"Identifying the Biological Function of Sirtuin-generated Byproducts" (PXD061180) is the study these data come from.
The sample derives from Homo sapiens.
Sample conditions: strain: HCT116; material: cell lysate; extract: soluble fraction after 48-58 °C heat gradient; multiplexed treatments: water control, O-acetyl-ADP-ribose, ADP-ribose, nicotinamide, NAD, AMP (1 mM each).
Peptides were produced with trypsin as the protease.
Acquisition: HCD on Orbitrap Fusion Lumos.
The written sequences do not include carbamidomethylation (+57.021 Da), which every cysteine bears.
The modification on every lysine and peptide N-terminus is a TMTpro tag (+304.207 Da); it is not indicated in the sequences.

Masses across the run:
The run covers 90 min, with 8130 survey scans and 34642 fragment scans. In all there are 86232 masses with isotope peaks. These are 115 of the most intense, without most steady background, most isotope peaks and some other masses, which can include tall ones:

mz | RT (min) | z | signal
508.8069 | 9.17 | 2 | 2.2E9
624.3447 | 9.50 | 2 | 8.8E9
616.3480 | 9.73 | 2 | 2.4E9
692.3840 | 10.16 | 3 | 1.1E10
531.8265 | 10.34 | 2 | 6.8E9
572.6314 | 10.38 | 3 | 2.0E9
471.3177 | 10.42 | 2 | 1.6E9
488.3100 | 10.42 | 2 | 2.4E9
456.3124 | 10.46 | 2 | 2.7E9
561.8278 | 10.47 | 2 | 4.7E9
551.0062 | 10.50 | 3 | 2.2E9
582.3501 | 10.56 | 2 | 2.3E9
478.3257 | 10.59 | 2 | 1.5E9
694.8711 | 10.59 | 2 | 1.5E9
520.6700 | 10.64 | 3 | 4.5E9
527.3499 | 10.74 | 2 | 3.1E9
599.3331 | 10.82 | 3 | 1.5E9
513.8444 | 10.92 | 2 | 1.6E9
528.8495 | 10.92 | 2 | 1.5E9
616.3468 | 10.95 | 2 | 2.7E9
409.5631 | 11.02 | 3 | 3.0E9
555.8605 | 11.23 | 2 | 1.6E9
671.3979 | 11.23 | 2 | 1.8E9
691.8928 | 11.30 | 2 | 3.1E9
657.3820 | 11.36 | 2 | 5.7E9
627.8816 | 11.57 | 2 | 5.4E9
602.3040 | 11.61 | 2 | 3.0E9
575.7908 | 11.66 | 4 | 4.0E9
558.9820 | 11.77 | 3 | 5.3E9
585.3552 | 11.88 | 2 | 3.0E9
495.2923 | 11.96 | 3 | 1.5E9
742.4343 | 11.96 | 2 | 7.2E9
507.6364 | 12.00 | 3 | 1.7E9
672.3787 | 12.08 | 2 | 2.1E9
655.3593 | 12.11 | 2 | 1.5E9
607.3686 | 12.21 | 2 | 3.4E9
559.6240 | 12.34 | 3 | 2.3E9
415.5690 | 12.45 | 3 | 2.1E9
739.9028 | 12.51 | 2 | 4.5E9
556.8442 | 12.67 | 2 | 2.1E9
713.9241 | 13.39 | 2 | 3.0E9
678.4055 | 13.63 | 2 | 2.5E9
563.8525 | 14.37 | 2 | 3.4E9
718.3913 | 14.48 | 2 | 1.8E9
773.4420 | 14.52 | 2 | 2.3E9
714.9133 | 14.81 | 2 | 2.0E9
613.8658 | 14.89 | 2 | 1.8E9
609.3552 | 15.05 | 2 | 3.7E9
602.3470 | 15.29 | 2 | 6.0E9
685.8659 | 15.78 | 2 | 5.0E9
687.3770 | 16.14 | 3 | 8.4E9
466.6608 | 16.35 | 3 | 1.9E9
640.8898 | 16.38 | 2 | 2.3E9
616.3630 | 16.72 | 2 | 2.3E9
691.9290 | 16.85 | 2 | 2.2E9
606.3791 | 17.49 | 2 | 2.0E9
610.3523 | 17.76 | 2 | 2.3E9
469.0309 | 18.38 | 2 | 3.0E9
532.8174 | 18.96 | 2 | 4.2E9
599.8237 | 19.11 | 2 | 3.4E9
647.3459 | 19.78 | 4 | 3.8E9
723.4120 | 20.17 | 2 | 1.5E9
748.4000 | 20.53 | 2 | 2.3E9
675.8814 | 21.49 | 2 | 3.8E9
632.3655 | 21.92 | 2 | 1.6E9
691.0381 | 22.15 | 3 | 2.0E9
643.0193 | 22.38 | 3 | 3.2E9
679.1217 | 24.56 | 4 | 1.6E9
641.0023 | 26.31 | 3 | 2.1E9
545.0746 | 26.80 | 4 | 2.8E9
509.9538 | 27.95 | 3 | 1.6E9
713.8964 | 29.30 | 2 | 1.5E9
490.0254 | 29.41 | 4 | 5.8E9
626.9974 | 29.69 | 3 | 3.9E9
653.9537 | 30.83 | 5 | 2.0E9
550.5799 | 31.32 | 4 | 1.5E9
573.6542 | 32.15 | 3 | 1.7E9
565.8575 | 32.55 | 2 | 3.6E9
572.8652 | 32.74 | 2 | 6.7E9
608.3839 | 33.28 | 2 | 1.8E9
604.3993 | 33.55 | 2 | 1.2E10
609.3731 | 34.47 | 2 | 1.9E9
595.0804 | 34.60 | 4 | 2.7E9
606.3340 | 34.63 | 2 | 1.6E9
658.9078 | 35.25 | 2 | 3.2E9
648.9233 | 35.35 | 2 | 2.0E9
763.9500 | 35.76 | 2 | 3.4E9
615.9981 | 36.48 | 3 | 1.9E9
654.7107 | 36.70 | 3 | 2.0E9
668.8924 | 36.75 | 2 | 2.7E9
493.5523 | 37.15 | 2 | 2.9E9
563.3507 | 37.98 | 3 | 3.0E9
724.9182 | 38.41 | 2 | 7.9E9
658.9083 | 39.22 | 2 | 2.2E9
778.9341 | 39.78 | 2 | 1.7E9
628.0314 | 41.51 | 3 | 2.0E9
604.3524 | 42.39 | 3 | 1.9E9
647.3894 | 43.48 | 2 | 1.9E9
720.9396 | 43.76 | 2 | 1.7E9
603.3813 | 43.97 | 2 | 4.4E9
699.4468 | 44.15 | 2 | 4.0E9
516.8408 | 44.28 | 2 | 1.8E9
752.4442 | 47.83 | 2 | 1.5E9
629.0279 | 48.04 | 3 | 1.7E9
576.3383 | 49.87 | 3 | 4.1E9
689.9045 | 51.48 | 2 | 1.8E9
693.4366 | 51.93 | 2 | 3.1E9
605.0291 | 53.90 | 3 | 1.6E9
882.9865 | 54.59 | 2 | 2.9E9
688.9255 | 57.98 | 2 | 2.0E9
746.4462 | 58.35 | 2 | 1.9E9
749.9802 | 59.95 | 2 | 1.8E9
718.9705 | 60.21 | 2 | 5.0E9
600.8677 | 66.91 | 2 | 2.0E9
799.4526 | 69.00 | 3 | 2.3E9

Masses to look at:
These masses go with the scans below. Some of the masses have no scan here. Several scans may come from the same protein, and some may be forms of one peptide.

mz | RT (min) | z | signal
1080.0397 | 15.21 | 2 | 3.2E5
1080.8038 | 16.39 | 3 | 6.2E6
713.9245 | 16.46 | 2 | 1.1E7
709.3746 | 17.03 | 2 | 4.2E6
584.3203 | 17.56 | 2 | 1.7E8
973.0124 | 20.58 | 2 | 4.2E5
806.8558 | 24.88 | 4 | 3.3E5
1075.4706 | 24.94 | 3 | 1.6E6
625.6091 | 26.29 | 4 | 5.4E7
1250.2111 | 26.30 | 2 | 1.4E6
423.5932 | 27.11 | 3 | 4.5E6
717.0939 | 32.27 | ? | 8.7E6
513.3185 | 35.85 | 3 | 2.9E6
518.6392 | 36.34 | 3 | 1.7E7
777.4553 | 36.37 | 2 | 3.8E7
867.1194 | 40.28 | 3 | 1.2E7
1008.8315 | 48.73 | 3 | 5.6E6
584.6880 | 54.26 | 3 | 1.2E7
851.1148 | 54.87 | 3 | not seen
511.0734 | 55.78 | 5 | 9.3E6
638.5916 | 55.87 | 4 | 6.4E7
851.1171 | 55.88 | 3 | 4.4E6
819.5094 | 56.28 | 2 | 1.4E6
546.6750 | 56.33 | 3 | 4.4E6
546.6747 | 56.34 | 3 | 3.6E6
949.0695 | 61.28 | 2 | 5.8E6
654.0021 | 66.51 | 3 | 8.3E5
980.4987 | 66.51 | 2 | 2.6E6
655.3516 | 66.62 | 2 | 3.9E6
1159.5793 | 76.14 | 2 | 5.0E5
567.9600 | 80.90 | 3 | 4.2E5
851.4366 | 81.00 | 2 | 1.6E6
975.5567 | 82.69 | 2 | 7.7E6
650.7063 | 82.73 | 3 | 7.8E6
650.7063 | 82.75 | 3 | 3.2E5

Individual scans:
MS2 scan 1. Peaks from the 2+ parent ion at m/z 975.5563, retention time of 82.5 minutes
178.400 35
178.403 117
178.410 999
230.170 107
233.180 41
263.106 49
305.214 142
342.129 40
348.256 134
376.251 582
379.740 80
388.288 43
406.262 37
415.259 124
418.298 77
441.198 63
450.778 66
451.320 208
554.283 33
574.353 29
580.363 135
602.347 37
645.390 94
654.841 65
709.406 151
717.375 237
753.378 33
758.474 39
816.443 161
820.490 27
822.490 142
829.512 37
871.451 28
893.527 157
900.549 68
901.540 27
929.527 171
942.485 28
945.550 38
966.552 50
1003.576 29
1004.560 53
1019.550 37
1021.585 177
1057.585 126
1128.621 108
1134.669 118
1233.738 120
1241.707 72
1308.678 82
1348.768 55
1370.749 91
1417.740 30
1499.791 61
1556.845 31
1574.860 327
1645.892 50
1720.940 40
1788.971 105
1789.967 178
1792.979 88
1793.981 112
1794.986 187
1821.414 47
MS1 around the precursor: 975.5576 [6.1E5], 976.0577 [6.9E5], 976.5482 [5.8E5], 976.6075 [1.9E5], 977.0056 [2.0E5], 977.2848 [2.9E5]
Annotated peaks: whole tag = 305.214, int(PED) = 342.129, a1 = 348.256, b1 = 376.251, int(PEDV) = 441.198, y1 = 451.320, int(PEDVI) = 554.283, a3 = 574.353, y2 = 580.363, b3 = 602.347, y3 = 709.406, b4 = 717.375, b5 = 816.443, y4 = 822.490, y5 = 893.527, b6 = 929.527, p-H2O++ = 966.552, y6-H2O = 1003.576, y6-NH3 = 1004.560, y6 = 1021.585, b7 = 1057.585, b8 = 1128.621, y7 = 1134.669, y8 = 1233.738, b9 = 1241.707, y9 = 1348.768, b10 = 1370.749, b11 = 1499.791, y11-H2O = 1556.845, y11 = 1574.860
Top hit: APEDVIQALEEK (confidence 0.99)
Protein: RNA N(6)-adenosine-methyltransferase METTL16 (METTL16, Q86W50)

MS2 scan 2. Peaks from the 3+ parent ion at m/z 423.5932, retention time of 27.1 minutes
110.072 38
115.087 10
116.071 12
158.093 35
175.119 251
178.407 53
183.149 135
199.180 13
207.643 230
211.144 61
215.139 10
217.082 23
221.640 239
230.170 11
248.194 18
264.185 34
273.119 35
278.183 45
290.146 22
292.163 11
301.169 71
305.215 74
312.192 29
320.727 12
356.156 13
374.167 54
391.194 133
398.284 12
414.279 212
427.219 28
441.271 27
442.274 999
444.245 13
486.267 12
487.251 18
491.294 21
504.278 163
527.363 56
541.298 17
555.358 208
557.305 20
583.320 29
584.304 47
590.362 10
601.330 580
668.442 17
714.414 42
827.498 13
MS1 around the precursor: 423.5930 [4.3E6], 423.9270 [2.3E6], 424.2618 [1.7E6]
Annotated peaks: H immonium = 110.072, y1-NH3 = 158.093, y1 = 175.119, int(LP-CO) = 183.149, int(LP) = 211.144, int(LT) = 215.139, int(TD) = 217.082, b1++ = 221.640, y2-NH3 = 273.119, b2++ = 278.183, y2 = 290.146, y5-H2O++ = 292.163, y5++ = 301.169, whole tag = 305.215, int(PLT) = 312.192, y3-NH3 = 374.167, y3 = 391.194, a1 = 414.279, int(PLTD) = 427.219, b1 = 442.274, y4-H2O = 486.267, y4-NH3 = 487.251, y4 = 504.278, a2 = 527.363, b2 = 555.358, y5-H2O = 583.320, y5-NH3 = 584.304, y5 = 601.330, b3 = 668.442, y6 = 714.414, y7 = 827.498
Top hit: HLLPLTDR (confidence 0.99)
Protein: Integrin beta-5 (ITGB5, P18084)

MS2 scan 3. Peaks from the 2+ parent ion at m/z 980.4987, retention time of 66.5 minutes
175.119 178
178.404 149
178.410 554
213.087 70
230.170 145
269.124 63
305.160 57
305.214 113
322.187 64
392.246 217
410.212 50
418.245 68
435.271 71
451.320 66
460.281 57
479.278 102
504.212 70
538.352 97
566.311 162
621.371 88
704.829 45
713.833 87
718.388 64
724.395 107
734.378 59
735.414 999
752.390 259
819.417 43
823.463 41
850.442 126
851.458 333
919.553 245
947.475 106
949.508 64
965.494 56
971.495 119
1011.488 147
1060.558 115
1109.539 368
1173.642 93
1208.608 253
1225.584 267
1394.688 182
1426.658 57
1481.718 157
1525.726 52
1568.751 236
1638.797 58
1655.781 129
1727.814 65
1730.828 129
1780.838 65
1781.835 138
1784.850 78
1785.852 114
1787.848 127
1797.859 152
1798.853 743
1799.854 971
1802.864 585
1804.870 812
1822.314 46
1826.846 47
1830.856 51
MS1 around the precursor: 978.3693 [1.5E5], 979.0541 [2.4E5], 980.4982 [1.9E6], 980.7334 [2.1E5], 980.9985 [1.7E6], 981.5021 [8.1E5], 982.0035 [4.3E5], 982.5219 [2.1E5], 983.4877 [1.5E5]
Annotated peaks: y1 = 175.119, y2-NH3 = 305.160, whole tag = 305.214, y2 = 322.187, b1 = 392.246, y3-NH3 = 418.245, y3 = 435.271, b2 = 479.278, b3 = 566.311, y5 = 621.371, y6-NH3 = 718.388, a4 = 724.395, b4-H2O = 734.378, y6 = 735.414, b4 = 752.390, a5 = 823.463, y7 = 850.442, b5 = 851.458, y8 = 949.508, p-H2O++ = 971.495, b6 = 1011.488, y9 = 1109.539, y10 = 1208.608, b8 = 1225.584, y11 = 1394.688, b10 = 1426.658, y12 = 1481.718, b11 = 1525.726, y13 = 1568.751, b12 = 1638.797
Top hit: SSSWVCVDNSVIFR (confidence 0.99)
Protein: Tectonic-3 (TCTN3, Q6NUS6)

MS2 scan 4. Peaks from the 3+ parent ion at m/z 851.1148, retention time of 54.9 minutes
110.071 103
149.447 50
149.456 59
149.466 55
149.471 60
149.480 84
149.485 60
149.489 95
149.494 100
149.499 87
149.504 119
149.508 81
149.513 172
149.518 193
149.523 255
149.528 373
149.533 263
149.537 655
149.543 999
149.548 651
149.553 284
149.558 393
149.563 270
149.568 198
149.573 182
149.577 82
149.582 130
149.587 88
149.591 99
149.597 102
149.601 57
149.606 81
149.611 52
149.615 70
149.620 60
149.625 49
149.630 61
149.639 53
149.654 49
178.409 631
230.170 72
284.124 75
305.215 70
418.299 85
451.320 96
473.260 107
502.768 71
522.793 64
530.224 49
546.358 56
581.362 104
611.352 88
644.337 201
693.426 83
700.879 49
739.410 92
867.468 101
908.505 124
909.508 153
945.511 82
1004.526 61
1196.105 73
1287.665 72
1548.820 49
Annotated peaks: H immonium = 110.071, whole tag = 305.215, b1 = 418.299, y1 = 451.320, b5++ = 473.260, y5++ = 502.768, b6++ = 522.793, b2 = 546.358, y2 = 611.352, b9++ = 644.337, b3 = 693.426, b10++ = 700.879, y3 = 739.410, y4 = 867.468, b5 = 945.511, y5 = 1004.526, b9 = 1287.665
Top hit: LQFHDVAGDIFHQQCK (confidence 0.90)
Protein: Glucose-6-phosphate 1-dehydrogenase (G6PD, P11413)

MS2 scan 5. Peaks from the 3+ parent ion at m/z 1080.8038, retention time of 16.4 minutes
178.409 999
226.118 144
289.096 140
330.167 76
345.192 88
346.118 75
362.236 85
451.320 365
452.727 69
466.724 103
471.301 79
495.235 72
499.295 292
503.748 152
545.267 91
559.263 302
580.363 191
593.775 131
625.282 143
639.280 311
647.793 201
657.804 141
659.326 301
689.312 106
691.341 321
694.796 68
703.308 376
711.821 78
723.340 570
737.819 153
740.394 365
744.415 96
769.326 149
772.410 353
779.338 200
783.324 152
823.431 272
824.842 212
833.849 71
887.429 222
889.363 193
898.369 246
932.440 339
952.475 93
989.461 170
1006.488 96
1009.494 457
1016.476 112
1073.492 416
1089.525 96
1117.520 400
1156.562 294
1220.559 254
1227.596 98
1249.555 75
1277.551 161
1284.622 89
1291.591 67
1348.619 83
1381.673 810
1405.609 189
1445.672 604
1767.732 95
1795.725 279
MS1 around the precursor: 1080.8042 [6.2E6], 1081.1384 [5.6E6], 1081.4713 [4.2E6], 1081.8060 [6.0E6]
Annotated peaks: int(PGA) = 226.118, int(QC) = 289.096, b3++ = 330.167, int(CGQ) = 346.118, b1 = 362.236, y1 = 451.320, b5++ = 466.724, a2 = 471.301, b6++ = 495.235, b2 = 499.295, b7++ = 559.263, y2 = 580.363, b8++ = 639.280, b3 = 659.326, y10-CH4SO++ = 691.341, b9-NH3++ = 694.796, b9++ = 703.308, y10++ = 723.340, y3 = 740.394, a4 = 744.415, b4 = 772.410, b10++ = 783.324, y4-CH4SO = 823.431, b11-H2O++ = 824.842, b11++ = 833.849, y4 = 887.429, b12-H2O++ = 889.363, b12++ = 898.369, b5 = 932.440, y5-CH4SO = 952.475, b6 = 989.461, y6-CH4SO = 1009.494, y5 = 1016.476, y6 = 1073.492, a7 = 1089.525, b7 = 1117.520, y7-CH4SO = 1156.562, y7 = 1220.559, y8-CH4SO = 1227.596, a8 = 1249.555, b8 = 1277.551, y9-CH4SO = 1284.622, y8 = 1291.591, y9 = 1348.619, y10-CH4SO = 1381.673, b9 = 1405.609, y10 = 1445.672, a12 = 1767.732, b12 = 1795.725
Top hit: GHCLCGQCQCTEPGAFGEM(+15.99)CEK (confidence 0.99)
Protein: Integrin beta-5 (ITGB5, P18084)

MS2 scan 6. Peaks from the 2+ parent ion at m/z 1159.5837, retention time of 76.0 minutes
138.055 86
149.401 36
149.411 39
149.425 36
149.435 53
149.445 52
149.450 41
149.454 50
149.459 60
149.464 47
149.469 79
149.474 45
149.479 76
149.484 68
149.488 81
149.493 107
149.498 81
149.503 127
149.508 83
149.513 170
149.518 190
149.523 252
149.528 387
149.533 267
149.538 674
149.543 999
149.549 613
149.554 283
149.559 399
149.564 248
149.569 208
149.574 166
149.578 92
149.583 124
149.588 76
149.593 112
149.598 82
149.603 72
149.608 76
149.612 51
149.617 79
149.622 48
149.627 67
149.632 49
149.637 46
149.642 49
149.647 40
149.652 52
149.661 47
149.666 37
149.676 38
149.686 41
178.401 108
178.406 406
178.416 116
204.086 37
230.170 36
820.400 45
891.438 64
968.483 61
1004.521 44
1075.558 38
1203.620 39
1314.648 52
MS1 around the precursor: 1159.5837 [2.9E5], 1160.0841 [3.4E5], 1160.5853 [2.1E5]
Annotated peaks: b4 = 820.400, b5 = 891.438, y8 = 968.483, b6 = 1004.521, b7 = 1075.558, b8 = 1203.620, y11 = 1314.648
Top hit: EQEEAIAQFPYVEFTGR (confidence 0.90)
Protein: Transmembrane protein 106C (TMEM106C, Q9BVX2)

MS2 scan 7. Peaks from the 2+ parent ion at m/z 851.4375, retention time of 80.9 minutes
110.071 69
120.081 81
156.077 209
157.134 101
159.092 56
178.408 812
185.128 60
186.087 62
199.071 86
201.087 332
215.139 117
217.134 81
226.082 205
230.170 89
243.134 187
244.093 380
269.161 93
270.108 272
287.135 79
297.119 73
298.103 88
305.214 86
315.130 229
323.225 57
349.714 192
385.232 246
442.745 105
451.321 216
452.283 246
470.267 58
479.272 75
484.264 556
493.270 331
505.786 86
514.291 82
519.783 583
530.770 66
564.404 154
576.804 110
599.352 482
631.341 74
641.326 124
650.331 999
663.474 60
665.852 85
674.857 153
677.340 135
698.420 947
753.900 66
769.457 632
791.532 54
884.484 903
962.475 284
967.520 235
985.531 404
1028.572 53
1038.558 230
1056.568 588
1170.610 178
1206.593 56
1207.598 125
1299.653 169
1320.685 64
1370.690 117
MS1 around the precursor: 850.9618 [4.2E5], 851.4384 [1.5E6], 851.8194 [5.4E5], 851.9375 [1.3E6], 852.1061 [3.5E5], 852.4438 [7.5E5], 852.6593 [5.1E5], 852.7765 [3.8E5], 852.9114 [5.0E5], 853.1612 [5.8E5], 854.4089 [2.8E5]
Annotated peaks: F immonium = 120.081, y2-H2O = 201.087, int(TAN) = 287.135, int(ANE-H2O) = 297.119, whole tag = 305.214, int(ANE) = 315.130, b1 = 452.283, b2 = 599.352, b3 = 698.420, b4 = 769.457, b5 = 884.484, b6-H2O = 967.520, b6 = 985.531, a7 = 1028.572, b7-H2O = 1038.558, b7 = 1056.568, b8 = 1170.610, b9 = 1299.653, b10 = 1370.690
Top hit: FFVADTANEALEA (confidence 0.99)
Protein: Succinate--CoA ligase [GDP-forming] subunit beta, mitochondrial (SUCLG2, Q96I99)

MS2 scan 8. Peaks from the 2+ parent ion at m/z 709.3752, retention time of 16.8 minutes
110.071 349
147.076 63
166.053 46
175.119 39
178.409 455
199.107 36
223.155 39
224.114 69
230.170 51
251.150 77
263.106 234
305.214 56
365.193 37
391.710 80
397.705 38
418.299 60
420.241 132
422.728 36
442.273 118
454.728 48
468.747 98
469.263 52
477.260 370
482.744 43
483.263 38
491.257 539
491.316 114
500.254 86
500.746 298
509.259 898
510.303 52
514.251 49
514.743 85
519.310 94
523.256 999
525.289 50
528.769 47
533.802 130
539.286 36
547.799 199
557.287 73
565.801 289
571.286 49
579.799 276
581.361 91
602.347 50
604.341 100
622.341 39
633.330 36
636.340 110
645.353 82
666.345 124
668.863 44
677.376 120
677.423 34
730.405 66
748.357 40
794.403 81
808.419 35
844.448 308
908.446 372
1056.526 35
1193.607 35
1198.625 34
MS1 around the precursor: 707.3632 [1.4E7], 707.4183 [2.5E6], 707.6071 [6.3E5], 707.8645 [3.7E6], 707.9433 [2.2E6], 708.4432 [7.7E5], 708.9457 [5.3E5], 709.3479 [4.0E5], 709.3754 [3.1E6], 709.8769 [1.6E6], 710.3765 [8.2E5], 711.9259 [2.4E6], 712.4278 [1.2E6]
Annotated peaks: H immonium = 110.071, y1 = 147.076, whole tag = 305.214, int(NHL) = 365.193, b1 = 420.241, a2 = 491.316, y4 = 510.303, b6-H2O++ = 514.251, b6-NH3++ = 514.743, b2 = 519.310, b6++ = 523.256, b7-NH3++ = 571.286, b7++ = 579.799, b3-CH4SO = 602.347, b8++ = 636.340, b3 = 666.345, p-CH4SO++ = 677.376, b4-CH4SO = 730.405, b4 = 794.403, b5-CH4SO = 844.448, b5 = 908.446
Top hit: DVM(+15.99)QNHLLQ (confidence 0.99)
Protein: Glucose-6-phosphate 1-dehydrogenase (G6PD, P11413)

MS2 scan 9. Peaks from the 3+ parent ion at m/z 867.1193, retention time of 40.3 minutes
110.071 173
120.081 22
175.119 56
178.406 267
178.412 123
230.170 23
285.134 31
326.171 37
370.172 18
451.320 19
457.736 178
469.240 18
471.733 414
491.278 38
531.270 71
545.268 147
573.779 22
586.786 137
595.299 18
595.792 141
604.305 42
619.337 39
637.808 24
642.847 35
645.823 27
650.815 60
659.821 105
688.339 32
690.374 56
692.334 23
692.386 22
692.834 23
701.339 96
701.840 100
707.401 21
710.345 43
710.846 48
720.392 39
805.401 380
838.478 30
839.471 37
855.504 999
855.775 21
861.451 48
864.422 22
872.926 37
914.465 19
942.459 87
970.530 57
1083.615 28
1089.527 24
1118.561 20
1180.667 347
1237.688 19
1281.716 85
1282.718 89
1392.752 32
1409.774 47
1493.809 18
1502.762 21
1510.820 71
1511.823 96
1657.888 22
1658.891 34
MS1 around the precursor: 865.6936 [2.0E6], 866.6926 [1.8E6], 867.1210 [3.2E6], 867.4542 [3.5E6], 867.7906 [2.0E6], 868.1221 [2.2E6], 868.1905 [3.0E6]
Annotated peaks: H immonium = 110.071, F immonium = 120.081, y1 = 175.119, int(HF) = 285.134, int(PLD) = 326.171, int(PGSQ) = 370.172, int(PGSQV) = 469.240, b6++ = 471.733, b2 = 491.278, b7++ = 545.268, b8-H2O++ = 586.786, b8++ = 595.792, b3 = 619.337, b9-H2O++ = 650.815, b9++ = 659.821, b4 = 690.374, b10-H2O++ = 701.339, b10-H2O++ isotope = 701.840, b10++ = 710.345, b10++ isotope = 710.846, b5 = 805.401, y8-NH3 = 838.478, y8 = 855.504, p-NH3+++ = 861.451, b13++ = 872.926, a6 = 914.465, b6 = 942.459, y9 = 970.530, y10 = 1083.615, b7 = 1089.527, y11 = 1180.667, y12 = 1281.716, y12 isotope = 1282.718, y13-NH3 = 1392.752, y13 = 1409.774, y14 = 1510.820, y14 isotope = 1511.823, y15 = 1657.888, y15 isotope = 1658.891
Top hit: GEQADHFTQTPLDPGSQVLVR (confidence 0.99)
Protein: Alanyl-tRNA editing protein Aarsd1 (AARSD1, Q9BTE6)

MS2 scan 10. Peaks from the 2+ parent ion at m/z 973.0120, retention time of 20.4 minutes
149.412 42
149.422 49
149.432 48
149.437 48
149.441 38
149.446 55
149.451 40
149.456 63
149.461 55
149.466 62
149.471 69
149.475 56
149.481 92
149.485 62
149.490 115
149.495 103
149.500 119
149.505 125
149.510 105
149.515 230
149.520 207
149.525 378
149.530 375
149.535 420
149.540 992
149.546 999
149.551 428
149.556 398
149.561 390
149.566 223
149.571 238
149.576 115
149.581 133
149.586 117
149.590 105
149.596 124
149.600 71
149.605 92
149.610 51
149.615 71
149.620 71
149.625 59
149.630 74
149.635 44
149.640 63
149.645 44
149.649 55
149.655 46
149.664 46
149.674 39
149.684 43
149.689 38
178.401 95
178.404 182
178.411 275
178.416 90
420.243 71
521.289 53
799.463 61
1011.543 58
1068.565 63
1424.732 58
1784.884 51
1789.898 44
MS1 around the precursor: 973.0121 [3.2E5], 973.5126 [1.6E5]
Annotated peaks: b1 = 420.243, b2 = 521.289, y4 = 799.463, y6 = 1011.543, y7 = 1068.565, y11 = 1424.732
Top hit: DTPTSAGPN(+0.98)SFNK (confidence 0.55)
Protein: PEST proteolytic signal-containing nuclear protein (PCNP, Q8WW12), if the peptide is right

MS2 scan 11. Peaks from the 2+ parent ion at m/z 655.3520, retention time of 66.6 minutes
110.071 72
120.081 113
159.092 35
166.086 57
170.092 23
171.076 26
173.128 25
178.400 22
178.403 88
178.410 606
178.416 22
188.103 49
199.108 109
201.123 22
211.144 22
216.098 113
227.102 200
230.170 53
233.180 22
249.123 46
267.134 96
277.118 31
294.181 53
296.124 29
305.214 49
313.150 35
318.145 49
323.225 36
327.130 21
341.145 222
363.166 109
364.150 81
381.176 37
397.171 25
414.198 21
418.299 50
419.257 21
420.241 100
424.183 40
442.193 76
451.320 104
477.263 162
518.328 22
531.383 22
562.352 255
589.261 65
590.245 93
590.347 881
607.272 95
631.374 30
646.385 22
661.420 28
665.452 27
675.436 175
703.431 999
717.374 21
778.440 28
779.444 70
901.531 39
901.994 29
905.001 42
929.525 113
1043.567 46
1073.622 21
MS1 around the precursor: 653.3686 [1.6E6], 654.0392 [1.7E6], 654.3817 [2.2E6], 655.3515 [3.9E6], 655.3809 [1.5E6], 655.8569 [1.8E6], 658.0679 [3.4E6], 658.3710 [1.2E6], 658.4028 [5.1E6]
Annotated peaks: F immonium = 120.081, y1 = 166.086, int(NT-CO) = 188.103, int(PE-CO) = 199.108, int(LP) = 211.144, int(NT) = 216.098, int(PE) = 227.102, y2-H2O = 249.123, y2 = 267.134, whole tag = 305.214, int(PEN) = 341.145, y3-H2O = 363.166, y3-NH3 = 364.150, y3 = 381.176, b1 = 420.241, int(PENT) = 442.193, b2 = 477.263, a3 = 562.352, y5-H2O = 589.261, y5-NH3 = 590.245, b3 = 590.347, y5 = 607.272, a4 = 675.436, b4 = 703.431, a6 = 901.531, b6 = 929.525, b7 = 1043.567
Top hit: DGLLPENTF (confidence 0.99)
Protein: Glucose-6-phosphate 1-dehydrogenase (G6PD, P11413)

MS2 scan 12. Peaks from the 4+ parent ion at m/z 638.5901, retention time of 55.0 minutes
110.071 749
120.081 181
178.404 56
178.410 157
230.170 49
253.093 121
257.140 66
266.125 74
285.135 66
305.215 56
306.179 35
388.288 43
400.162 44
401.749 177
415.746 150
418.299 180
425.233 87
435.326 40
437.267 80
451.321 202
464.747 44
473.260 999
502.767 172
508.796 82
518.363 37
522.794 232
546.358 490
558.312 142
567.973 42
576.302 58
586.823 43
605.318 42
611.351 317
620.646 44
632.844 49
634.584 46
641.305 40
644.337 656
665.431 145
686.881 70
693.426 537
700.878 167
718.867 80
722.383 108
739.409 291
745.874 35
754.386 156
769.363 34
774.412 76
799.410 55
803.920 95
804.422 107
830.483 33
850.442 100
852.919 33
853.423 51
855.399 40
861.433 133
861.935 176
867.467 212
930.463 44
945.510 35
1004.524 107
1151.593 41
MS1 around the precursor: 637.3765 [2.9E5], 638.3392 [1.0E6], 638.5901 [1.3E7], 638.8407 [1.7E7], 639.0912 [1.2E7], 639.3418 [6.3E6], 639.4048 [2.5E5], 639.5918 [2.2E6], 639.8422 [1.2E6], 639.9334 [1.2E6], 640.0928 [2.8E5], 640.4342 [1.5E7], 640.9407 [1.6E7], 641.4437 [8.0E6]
The same neutral mass as scan 4, in a different charge state and at about the same time. The peaks in common include scan 4's b9++, b10++, y1, y2, y3, y4, y5 and y5++.
Annotated peaks: H immonium = 110.071, F immonium = 120.081, int(HD) = 253.093, int(FH-CO) = 257.140, int(HQ) = 266.125, int(FH) = 285.135, whole tag = 305.215, y2++ = 306.179, int(FHD) = 400.162, b4++ = 415.746, b1 = 418.299, y1 = 451.321, b5-NH3++ = 464.747, b5++ = 473.260, y5++ = 502.767, a2 = 518.363, b6++ = 522.794, b2 = 546.358, b7++ = 558.312, y6++ = 576.302, b8++ = 586.823, y2 = 611.351, y7++ = 632.844, b9++ = 644.337, a3 = 665.431, b3 = 693.426, b10++ = 700.878, y9++ = 718.867, y3-NH3 = 722.383, y3 = 739.409, y10-NH3++ = 745.874, y10++ = 754.386, b11++ = 774.412, y11++ = 803.920, y11++ isotope = 804.422, b4 = 830.483, y4-NH3 = 850.442, y12-NH3++ = 852.919, y12-NH3++ isotope = 853.423, y12++ = 861.433, y12++ isotope = 861.935, y4 = 867.467, b5 = 945.510, y5 = 1004.524, y6 = 1151.593
Top hit: LQFHDVAGDIFHQQCK (confidence 0.99)
Protein: Glucose-6-phosphate 1-dehydrogenase (G6PD, P11413)

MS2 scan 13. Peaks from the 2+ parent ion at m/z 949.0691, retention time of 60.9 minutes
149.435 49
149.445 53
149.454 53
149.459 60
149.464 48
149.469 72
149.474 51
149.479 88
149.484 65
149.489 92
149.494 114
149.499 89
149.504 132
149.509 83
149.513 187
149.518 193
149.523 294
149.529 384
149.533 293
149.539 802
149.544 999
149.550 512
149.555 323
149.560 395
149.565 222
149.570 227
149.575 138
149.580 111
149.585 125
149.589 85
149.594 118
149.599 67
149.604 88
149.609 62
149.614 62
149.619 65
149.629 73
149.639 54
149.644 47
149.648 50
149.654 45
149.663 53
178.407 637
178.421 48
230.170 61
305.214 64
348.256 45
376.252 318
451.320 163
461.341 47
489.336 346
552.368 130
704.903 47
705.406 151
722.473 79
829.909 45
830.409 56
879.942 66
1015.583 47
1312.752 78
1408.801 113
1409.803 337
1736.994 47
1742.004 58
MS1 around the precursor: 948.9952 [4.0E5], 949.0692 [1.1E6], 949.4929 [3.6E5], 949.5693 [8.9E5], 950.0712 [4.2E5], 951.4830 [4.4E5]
Annotated peaks: whole tag = 305.214, a1 = 348.256, b1 = 376.252, y1 = 451.320, a2 = 461.341, b2 = 489.336, y2 = 552.368, y10++ = 704.903, y4 = 722.473, y10 = 1408.801
Top hit: ALPPTVYEAVTK (confidence 0.70)
Protein: Glucose-6-phosphate 1-dehydrogenase (G6PD, P11413), if the peptide is right

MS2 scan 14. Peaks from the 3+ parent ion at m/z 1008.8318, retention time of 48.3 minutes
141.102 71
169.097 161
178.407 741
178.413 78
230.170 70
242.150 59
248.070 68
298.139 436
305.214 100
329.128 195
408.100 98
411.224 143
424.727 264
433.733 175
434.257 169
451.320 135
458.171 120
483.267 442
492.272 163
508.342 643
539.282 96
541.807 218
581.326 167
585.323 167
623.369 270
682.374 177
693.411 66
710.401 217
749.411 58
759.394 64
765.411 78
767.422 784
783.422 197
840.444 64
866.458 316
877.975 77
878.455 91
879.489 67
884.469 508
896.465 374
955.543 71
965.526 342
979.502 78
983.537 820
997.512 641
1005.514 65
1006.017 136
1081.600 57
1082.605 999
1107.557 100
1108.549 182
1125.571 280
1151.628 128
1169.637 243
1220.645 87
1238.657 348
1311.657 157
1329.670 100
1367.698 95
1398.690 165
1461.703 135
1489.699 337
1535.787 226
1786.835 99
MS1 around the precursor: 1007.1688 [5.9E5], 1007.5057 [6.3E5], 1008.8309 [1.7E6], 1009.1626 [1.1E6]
Annotated peaks: int(PA-CO) = 141.102, int(PA) = 169.097, int(LQ) = 242.150, int(SC) = 248.070, int(PAE) = 298.139, whole tag = 305.214, int(CPA) = 329.128, int(SCC) = 408.100, int(PAEL) = 411.224, b1 = 434.257, y1 = 451.320, int(CPAE) = 458.171, y2 = 508.342, int(PAELQ) = 539.282, b2 = 581.326, y3 = 623.369, b3 = 682.374, y4 = 710.401, y5-H2O = 749.411, y12-H2O++ = 759.394, b4-H2O = 765.411, y5 = 767.422, b4 = 783.422, b5-H2O = 866.458, y6-H2O = 878.455, b5 = 884.469, y6 = 896.465, a6 = 955.543, b6-H2O = 965.526, y7-H2O = 979.502, b6 = 983.537, y7 = 997.512, b7 = 1082.605, y8-H2O = 1107.557, y8-NH3 = 1108.549, y8 = 1125.571, b8-H2O = 1151.628, b8 = 1169.637, y9-H2O = 1220.645, y9 = 1238.657, b9-H2O = 1311.657, b9 = 1329.670, y10 = 1367.698, a10 = 1461.703, b10 = 1489.699, y12 = 1535.787, b13 = 1786.835
Top hit: EFTTTVVSCCPAELQTEGSN(+0.98)GK (confidence 0.99)
Protein: Alanyl-tRNA editing protein Aarsd1 (AARSD1, Q9BTE6)

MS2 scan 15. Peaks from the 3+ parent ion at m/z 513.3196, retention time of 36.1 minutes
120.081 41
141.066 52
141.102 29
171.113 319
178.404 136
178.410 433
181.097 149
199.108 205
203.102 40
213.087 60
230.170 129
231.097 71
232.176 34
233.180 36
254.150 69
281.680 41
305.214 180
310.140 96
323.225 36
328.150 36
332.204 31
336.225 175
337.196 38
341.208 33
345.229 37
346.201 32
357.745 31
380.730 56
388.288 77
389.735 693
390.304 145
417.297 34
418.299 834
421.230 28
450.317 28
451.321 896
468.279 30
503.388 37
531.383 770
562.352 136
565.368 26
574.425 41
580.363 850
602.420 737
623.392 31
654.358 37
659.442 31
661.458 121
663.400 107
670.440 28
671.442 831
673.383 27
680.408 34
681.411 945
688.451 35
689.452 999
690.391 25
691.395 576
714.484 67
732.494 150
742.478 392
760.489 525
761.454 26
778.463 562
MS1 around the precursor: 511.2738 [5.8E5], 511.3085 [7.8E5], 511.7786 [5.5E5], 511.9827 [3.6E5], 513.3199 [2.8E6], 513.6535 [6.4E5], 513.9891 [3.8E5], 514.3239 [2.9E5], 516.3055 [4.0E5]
Annotated peaks: int(PT-CO) = 171.113, int(PT-H2O) = 181.097, int(PT) = 199.108, int(TE-CO) = 203.102, int(TE-H2O) = 213.087, int(TE) = 231.097, y2-H2O++ = 281.680, whole tag = 305.214, int(PTE-H2O) = 310.140, int(PTE) = 328.150, y3-H2O++ = 332.204, y3++ = 341.208, y4-H2O++ = 380.730, y4++ = 389.735, a1 = 390.304, b1 = 418.299, y1 = 451.321, a2 = 503.388, b2 = 531.383, y2-H2O = 562.352, a3 = 574.425, y2 = 580.363, b3 = 602.420, a4 = 661.458, y3-H2O = 663.400, b4-H2O = 671.442, y3 = 681.411, b4 = 689.452, a5 = 732.494, b5-H2O = 742.478, b5 = 760.489, y4 = 778.463
Top hit: LLASAPTEK (confidence 0.99)
Protein: Poly(A) polymerase alpha (PAPOLA, P51003)

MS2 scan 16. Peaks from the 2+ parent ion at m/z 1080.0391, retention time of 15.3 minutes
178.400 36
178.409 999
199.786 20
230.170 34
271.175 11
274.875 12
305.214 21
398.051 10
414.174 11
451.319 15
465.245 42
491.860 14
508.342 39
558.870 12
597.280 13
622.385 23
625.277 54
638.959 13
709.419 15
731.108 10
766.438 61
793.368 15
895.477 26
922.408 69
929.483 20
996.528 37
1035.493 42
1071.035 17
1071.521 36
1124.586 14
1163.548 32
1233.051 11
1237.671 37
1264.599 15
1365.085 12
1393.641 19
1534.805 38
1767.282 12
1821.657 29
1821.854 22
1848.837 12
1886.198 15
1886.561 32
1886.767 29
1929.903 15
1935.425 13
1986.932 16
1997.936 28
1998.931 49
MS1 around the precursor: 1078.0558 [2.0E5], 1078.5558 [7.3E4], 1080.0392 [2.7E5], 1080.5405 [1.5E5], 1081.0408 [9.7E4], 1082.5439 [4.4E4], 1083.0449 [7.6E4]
Annotated peaks: whole tag = 305.214, y1 = 451.319, b1 = 465.245, y2 = 508.342, a2 = 597.280, y3 = 622.385, b2 = 625.277, y4 = 709.419, y5 = 766.438, b4 = 793.368, y6 = 895.477, b5 = 922.408, y7 = 996.528, b6 = 1035.493, p-H2O++ = 1071.035, p-NH3++ = 1071.521, y8 = 1124.586, b7 = 1163.548, y9 = 1237.671, b8 = 1264.599, b9 = 1393.641, y12 = 1534.805
Top hit: CCPAELQTEGSNGK (confidence 0.99)
Protein: Alanyl-tRNA editing protein Aarsd1 (AARSD1, Q9BTE6)

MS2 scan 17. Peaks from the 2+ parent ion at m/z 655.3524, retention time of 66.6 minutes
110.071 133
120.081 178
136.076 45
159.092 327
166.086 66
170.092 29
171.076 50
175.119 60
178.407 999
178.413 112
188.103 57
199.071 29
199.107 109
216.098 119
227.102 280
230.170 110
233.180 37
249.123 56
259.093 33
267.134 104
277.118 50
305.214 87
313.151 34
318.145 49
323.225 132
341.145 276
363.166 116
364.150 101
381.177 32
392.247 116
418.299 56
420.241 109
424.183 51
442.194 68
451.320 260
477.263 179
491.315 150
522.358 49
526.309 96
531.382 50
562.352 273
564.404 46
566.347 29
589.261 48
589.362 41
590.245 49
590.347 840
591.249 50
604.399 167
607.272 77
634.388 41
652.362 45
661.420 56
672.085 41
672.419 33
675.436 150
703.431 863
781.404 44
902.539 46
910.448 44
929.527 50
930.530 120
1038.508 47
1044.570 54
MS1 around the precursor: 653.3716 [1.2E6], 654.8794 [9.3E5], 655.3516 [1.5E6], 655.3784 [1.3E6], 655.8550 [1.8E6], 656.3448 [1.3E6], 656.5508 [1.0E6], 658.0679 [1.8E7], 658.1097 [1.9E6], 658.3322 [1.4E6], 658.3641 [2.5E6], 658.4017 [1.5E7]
Same precursor as scan 11 and at about the same time. The peaks in common include scan 11's b2, b3, b4, b6, y1, y2, y3 and y5.
Annotated peaks: F immonium = 120.081, y1 = 166.086, y2-H2O = 249.123, y2 = 267.134, whole tag = 305.214, int(PEN) = 341.145, y3-H2O = 363.166, y3-NH3 = 364.150, y3 = 381.177, a1 = 392.247, b1 = 420.241, int(PENT) = 442.194, b2 = 477.263, a3 = 562.352, y5-H2O = 589.261, y5-NH3 = 590.245, b3 = 590.347, y5 = 607.272, a4 = 675.436, b4 = 703.431, b6 = 929.527
Top hit: DGLLPENTF (confidence 0.99)
Protein: Glucose-6-phosphate 1-dehydrogenase (G6PD, P11413)

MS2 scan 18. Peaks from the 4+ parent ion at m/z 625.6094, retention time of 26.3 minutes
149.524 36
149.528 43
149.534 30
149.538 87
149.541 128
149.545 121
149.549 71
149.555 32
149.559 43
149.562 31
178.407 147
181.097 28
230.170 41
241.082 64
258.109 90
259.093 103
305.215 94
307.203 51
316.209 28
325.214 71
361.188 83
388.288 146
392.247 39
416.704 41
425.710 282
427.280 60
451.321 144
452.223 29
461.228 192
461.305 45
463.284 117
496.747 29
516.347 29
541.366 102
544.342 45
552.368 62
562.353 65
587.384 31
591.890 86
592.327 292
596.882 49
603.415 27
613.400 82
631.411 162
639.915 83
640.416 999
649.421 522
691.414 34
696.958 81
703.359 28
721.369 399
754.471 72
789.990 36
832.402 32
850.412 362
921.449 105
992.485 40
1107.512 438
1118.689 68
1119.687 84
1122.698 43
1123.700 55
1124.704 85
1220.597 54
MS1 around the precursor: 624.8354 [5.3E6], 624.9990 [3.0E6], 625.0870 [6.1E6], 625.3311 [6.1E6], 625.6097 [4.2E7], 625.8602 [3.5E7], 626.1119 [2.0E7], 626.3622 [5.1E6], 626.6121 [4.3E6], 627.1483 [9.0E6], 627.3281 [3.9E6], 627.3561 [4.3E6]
Annotated peaks: int(EE-H2O) = 241.082, int(AAD) = 258.109, int(EE) = 259.093, whole tag = 305.215, y3-H2O++ = 316.209, y3++ = 325.214, b1 = 392.247, y6+++ = 427.280, y1 = 451.321, b2 = 463.284, y4++ = 541.366, y2 = 552.368, y5++ = 591.890, b3 = 592.327, y3-H2O = 631.411, y6++ = 640.416, y3 = 649.421, y7++ = 696.958, b4-H2O = 703.359, b4 = 721.369, y8++ = 754.471, y9++ = 789.990, b5-H2O = 832.402, b5 = 850.412, b6 = 921.449, b7 = 992.485, b8 = 1107.512, b9 = 1220.597
Top hit: SAEEEAADLPTKPTK (confidence 0.99)
Protein: PEST proteolytic signal-containing nuclear protein (PCNP, Q8WW12)

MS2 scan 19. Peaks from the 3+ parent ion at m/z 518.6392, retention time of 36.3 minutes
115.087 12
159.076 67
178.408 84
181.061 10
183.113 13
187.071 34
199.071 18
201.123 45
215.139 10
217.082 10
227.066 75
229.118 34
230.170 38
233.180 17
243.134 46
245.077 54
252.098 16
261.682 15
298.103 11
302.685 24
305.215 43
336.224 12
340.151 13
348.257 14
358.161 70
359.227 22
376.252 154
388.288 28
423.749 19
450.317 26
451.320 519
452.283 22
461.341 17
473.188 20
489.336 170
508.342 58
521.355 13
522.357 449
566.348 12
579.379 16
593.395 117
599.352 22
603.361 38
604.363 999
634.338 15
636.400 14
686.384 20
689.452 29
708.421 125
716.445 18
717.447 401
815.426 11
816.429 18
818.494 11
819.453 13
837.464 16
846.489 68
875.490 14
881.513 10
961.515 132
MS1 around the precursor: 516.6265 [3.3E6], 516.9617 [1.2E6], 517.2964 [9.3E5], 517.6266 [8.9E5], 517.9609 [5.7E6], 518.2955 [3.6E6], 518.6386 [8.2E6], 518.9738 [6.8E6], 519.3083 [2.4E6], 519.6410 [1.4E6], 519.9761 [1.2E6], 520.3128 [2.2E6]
Annotated peaks: int(DA-CO) = 159.076, int(DA) = 187.071, int(ID-CO) = 201.123, int(LE-CO) = 215.139, int(ED-CO) = 217.082, int(ED-H2O) = 227.066, int(ID) = 229.118, int(LE) = 243.134, int(ED) = 245.077, y2++ = 261.682, whole tag = 305.215, int(DLE-H2O) = 340.151, a1 = 348.257, int(DLE) = 358.161, b1 = 376.252, y1 = 451.320, a2 = 461.341, int(DLED) = 473.188, b2 = 489.336, y2 = 522.357, y3 = 593.395, b3 = 604.363, a4 = 689.452, y4 = 708.421, b4 = 717.447, a5 = 818.494, y5-H2O = 819.453, y5 = 837.464, b5 = 846.489, b6 = 961.515
Top hit: AIDLEDAAK (confidence 0.99)
Protein: Succinate--CoA ligase [GDP-forming] subunit beta, mitochondrial (SUCLG2, Q96I99)

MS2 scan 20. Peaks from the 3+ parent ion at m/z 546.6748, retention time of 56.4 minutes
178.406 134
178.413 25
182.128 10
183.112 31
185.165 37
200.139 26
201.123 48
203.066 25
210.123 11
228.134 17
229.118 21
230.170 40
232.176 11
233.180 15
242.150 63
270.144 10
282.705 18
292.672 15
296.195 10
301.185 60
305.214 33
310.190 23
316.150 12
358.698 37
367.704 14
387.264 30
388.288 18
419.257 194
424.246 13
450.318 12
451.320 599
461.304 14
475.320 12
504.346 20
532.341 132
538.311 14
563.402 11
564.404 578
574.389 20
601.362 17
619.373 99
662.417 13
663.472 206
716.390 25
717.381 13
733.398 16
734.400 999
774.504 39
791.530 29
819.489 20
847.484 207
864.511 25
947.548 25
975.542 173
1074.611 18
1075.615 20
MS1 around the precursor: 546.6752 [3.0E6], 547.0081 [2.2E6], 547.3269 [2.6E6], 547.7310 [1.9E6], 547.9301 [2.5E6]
Annotated peaks: int(LS-H2O) = 183.112, int(QV-CO) = 200.139, int(LS) = 201.123, int(SD) = 203.066, int(QV) = 228.134, int(DL) = 229.118, int(LQ) = 242.150, y2++ = 282.705, whole tag = 305.214, int(LSD) = 316.150, b1 = 419.257, y1 = 451.320, a2 = 504.346, b2 = 532.341, y2 = 564.404, b3-H2O = 601.362, b3 = 619.373, y3 = 663.472, b4-H2O = 716.390, b4-NH3 = 717.381, b4 = 734.400, y4-NH3 = 774.504, y4 = 791.530, a5 = 819.489, b5 = 847.484, a6 = 947.548, b6 = 975.542, b7 = 1074.611, b7 isotope = 1075.615
Top hit: NLSDLQVIK (confidence 0.99)
Protein: Alanyl-tRNA editing protein Aarsd1 (AARSD1, Q9BTE6)

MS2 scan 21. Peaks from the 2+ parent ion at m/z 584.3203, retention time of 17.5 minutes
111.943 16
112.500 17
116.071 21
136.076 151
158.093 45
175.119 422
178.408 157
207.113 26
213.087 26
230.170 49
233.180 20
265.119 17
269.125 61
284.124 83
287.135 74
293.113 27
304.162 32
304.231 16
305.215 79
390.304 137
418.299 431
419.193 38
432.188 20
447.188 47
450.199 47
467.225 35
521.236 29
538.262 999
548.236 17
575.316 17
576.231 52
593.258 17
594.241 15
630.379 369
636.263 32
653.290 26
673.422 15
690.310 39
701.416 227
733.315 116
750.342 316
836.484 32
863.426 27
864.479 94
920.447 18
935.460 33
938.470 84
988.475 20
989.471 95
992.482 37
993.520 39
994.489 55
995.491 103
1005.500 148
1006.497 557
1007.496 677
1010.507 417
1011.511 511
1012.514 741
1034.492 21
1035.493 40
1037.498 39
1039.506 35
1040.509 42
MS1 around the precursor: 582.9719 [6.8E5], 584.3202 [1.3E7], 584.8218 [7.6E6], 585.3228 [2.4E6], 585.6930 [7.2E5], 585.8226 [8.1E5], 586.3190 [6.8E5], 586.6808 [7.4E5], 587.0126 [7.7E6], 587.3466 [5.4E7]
Annotated peaks: Y immonium = 136.076, y1-NH3 = 158.093, y1 = 175.119, int(PD) = 213.087, int(YE-CO) = 265.119, int(PDA) = 284.124, y2-NH3 = 287.135, int(YE) = 293.113, y2 = 304.162, whole tag = 305.215, a1 = 390.304, b1 = 418.299, int(PDAY) = 447.188, y3-NH3 = 450.199, y3 = 467.225, y4-NH3 = 521.236, y4 = 538.262, p-H2O++ = 575.316, int(PDAYE) = 576.231, b3 = 630.379, y5-NH3 = 636.263, y5 = 653.290, a4 = 673.422, b4 = 701.416, y6-NH3 = 733.315, y6 = 750.342, a5 = 836.484, b5 = 864.479, b6 = 993.520
Top hit: LPDAYER (confidence 0.99)
Protein: Glucose-6-phosphate 1-dehydrogenase (G6PD, P11413)

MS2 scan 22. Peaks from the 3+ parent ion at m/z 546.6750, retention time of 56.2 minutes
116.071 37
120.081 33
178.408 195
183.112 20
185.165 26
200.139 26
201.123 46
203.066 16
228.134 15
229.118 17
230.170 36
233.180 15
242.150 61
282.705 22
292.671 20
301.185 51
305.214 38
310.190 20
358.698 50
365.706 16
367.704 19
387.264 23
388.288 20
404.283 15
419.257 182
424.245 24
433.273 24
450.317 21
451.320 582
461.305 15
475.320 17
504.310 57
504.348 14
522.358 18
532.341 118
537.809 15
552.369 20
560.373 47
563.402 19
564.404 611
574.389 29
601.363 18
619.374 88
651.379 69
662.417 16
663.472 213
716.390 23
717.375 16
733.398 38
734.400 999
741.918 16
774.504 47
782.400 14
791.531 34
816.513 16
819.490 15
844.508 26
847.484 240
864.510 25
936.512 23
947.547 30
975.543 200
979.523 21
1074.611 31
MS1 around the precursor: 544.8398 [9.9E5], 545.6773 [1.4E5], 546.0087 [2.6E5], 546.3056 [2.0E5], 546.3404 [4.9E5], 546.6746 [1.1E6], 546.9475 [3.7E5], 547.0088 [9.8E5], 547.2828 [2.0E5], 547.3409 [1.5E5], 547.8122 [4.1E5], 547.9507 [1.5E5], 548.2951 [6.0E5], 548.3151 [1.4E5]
The same precursor as scan 20 and at about the same time. Shared peaks include scan 20's b5, b6, b7, y1, y2, y2++, y3 and y4.
Annotated peaks: int(LS-H2O) = 183.112, int(QV-CO) = 200.139, int(LS) = 201.123, int(SD) = 203.066, int(QV) = 228.134, int(DL) = 229.118, int(LQ) = 242.150, y2++ = 282.705, whole tag = 305.214, b1 = 419.257, y1 = 451.320, a2 = 504.348, b2 = 532.341, y2 = 564.404, b3-H2O = 601.363, b3 = 619.374, y3 = 663.472, b4-H2O = 716.390, b4-NH3 = 717.375, b4 = 734.400, y4-NH3 = 774.504, y4 = 791.531, a5 = 819.490, b5 = 847.484, a6 = 947.547, b6 = 975.543, b7 = 1074.611
Top hit: NLSDLQVIK (confidence 0.99)
Protein: Alanyl-tRNA editing protein Aarsd1 (AARSD1, Q9BTE6)

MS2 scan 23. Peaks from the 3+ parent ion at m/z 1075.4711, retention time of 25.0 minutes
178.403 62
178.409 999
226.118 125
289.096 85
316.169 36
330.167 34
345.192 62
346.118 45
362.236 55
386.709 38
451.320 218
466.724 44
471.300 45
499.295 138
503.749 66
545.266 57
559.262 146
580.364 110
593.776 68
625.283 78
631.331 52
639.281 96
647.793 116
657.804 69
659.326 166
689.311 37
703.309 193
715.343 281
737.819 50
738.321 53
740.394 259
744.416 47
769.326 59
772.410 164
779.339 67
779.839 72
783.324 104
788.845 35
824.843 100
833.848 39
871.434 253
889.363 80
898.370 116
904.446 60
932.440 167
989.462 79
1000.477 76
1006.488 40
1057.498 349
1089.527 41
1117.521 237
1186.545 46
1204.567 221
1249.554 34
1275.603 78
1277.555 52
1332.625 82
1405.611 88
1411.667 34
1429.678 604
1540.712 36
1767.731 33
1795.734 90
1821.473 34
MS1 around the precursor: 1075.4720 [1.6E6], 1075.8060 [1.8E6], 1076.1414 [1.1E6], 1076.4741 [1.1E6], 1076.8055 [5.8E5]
Relative to scan 5, this peptide measures about 16.00 Da lighter. Recurring here: scan 5's b9++, b10++, b11++, b12, b12++, y1, y2 and y3. Shifted by that mass: that scan's y4 to 871.434, y5 to 1000.477, y6 to 1057.498, y7 to 1204.567, y8 to 1275.603.
Annotated peaks: int(PGA) = 226.118, int(QC) = 289.096, b3++ = 330.167, int(CGQ) = 346.118, b1 = 362.236, b4++ = 386.709, y1 = 451.320, b5++ = 466.724, a2 = 471.300, b2 = 499.295, b7++ = 559.262, y2 = 580.364, y7-H2O++ = 593.776, a3 = 631.331, b8++ = 639.281, b3 = 659.326, b9++ = 703.309, y10++ = 715.343, y3 = 740.394, a4 = 744.416, b4 = 772.410, b10++ = 783.324, b11-H2O++ = 824.843, b11++ = 833.848, y4 = 871.434, b12-H2O++ = 889.363, b12++ = 898.370, a5 = 904.446, b5 = 932.440, b6 = 989.462, y5 = 1000.477, y6 = 1057.498, a7 = 1089.527, b7 = 1117.521, y7 = 1204.567, a8 = 1249.554, y8 = 1275.603, b8 = 1277.555, y9 = 1332.625, b9 = 1405.611, y10-H2O = 1411.667, y10 = 1429.678, y11-H2O = 1540.712, a12 = 1767.731, b12 = 1795.734
Top hit: GHCLCGQCQCTEPGAFGEMCEK (confidence 0.99)
Protein: Integrin beta-5 (ITGB5, P18084)

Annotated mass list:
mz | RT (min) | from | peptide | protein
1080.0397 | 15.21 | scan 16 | CCPAELQTEGSNGK | AARSD1
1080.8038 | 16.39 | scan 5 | GHCLCGQCQCTEPGAFGEM(+15.99)CEK | ITGB5
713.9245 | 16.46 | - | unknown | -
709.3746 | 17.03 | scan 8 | DVM(+15.99)QNHLLQ | G6PD
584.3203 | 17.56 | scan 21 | LPDAYER | G6PD
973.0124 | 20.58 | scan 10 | DTPTSAGPN(+0.98)SFNK (uncertain) | PCNP, if the peptide is right
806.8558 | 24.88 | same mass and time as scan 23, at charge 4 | GHCLCGQCQCTEPGAFGEMCEK | ITGB5
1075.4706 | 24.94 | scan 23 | GHCLCGQCQCTEPGAFGEMCEK | ITGB5
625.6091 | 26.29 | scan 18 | SAEEEAADLPTKPTK | PCNP
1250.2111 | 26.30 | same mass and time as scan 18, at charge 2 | SAEEEAADLPTKPTK | PCNP
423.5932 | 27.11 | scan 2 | HLLPLTDR | ITGB5
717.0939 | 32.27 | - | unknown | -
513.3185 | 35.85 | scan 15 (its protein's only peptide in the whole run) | LLASAPTEK | PAPOLA (rests on one peptide)
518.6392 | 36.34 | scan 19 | AIDLEDAAK | SUCLG2
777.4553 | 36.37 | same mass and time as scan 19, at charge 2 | AIDLEDAAK | SUCLG2
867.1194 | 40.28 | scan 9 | GEQADHFTQTPLDPGSQVLVR | AARSD1
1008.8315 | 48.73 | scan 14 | EFTTTVVSCCPAELQTEGSN(+0.98)GK | AARSD1
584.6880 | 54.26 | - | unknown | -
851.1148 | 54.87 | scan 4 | LQFHDVAGDIFHQQCK | G6PD
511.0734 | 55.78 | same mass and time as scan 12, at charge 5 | LQFHDVAGDIFHQQCK | G6PD
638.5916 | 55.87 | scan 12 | LQFHDVAGDIFHQQCK | G6PD
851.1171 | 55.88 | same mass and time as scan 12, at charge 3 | LQFHDVAGDIFHQQCK | G6PD
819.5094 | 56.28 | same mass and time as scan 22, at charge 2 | NLSDLQVIK | AARSD1
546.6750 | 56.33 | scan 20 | NLSDLQVIK | AARSD1
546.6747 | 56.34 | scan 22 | NLSDLQVIK | AARSD1
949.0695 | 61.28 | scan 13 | ALPPTVYEAVTK (uncertain) | G6PD, if the peptide is right
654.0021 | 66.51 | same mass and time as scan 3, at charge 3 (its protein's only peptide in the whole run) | SSSWVCVDNSVIFR | TCTN3 (rests on one peptide)
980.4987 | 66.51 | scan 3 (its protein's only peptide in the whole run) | SSSWVCVDNSVIFR | TCTN3 (rests on one peptide)
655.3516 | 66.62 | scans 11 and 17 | DGLLPENTF | G6PD
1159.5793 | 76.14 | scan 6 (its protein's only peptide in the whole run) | EQEEAIAQFPYVEFTGR | TMEM106C (rests on one peptide)
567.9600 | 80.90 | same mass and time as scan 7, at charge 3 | FFVADTANEALEA | SUCLG2
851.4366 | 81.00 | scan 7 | FFVADTANEALEA | SUCLG2
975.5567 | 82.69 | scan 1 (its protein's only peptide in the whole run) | APEDVIQALEEK | METTL16 (rests on one peptide)
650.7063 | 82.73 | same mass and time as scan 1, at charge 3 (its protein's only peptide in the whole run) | APEDVIQALEEK | METTL16 (rests on one peptide)
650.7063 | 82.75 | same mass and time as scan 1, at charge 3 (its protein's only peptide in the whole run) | APEDVIQALEEK | METTL16 (rests on one peptide)

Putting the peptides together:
- Scans 2, 5 and 23: 2 peptides of Integrin beta-5 (ITGB5, P18084). These scans cover residues 219-226 and 606-627 of its 799 residues.
- Scans 4, 8, 11, 12, 17 and 21: 4 peptides of Glucose-6-phosphate 1-dehydrogenase (G6PD, P11413). These scans cover residues 58-66, 258-266, 371-386 and 433-439 of its 515 residues. Scan 13 may belong here too.
- Scans 7 and 19: 2 peptides of Succinate--CoA ligase [GDP-forming] subunit beta, mitochondrial (SUCLG2, Q96I99). These scans cover residues 59-71 and 415-423 of its 432 residues.
- Scans 9, 14, 16, 20 and 22: 4 peptides of Alanyl-tRNA editing protein Aarsd1 (AARSD1, Q9BTE6). These scans cover residues 13-34, 76-96 and 216-224 of its 412 residues.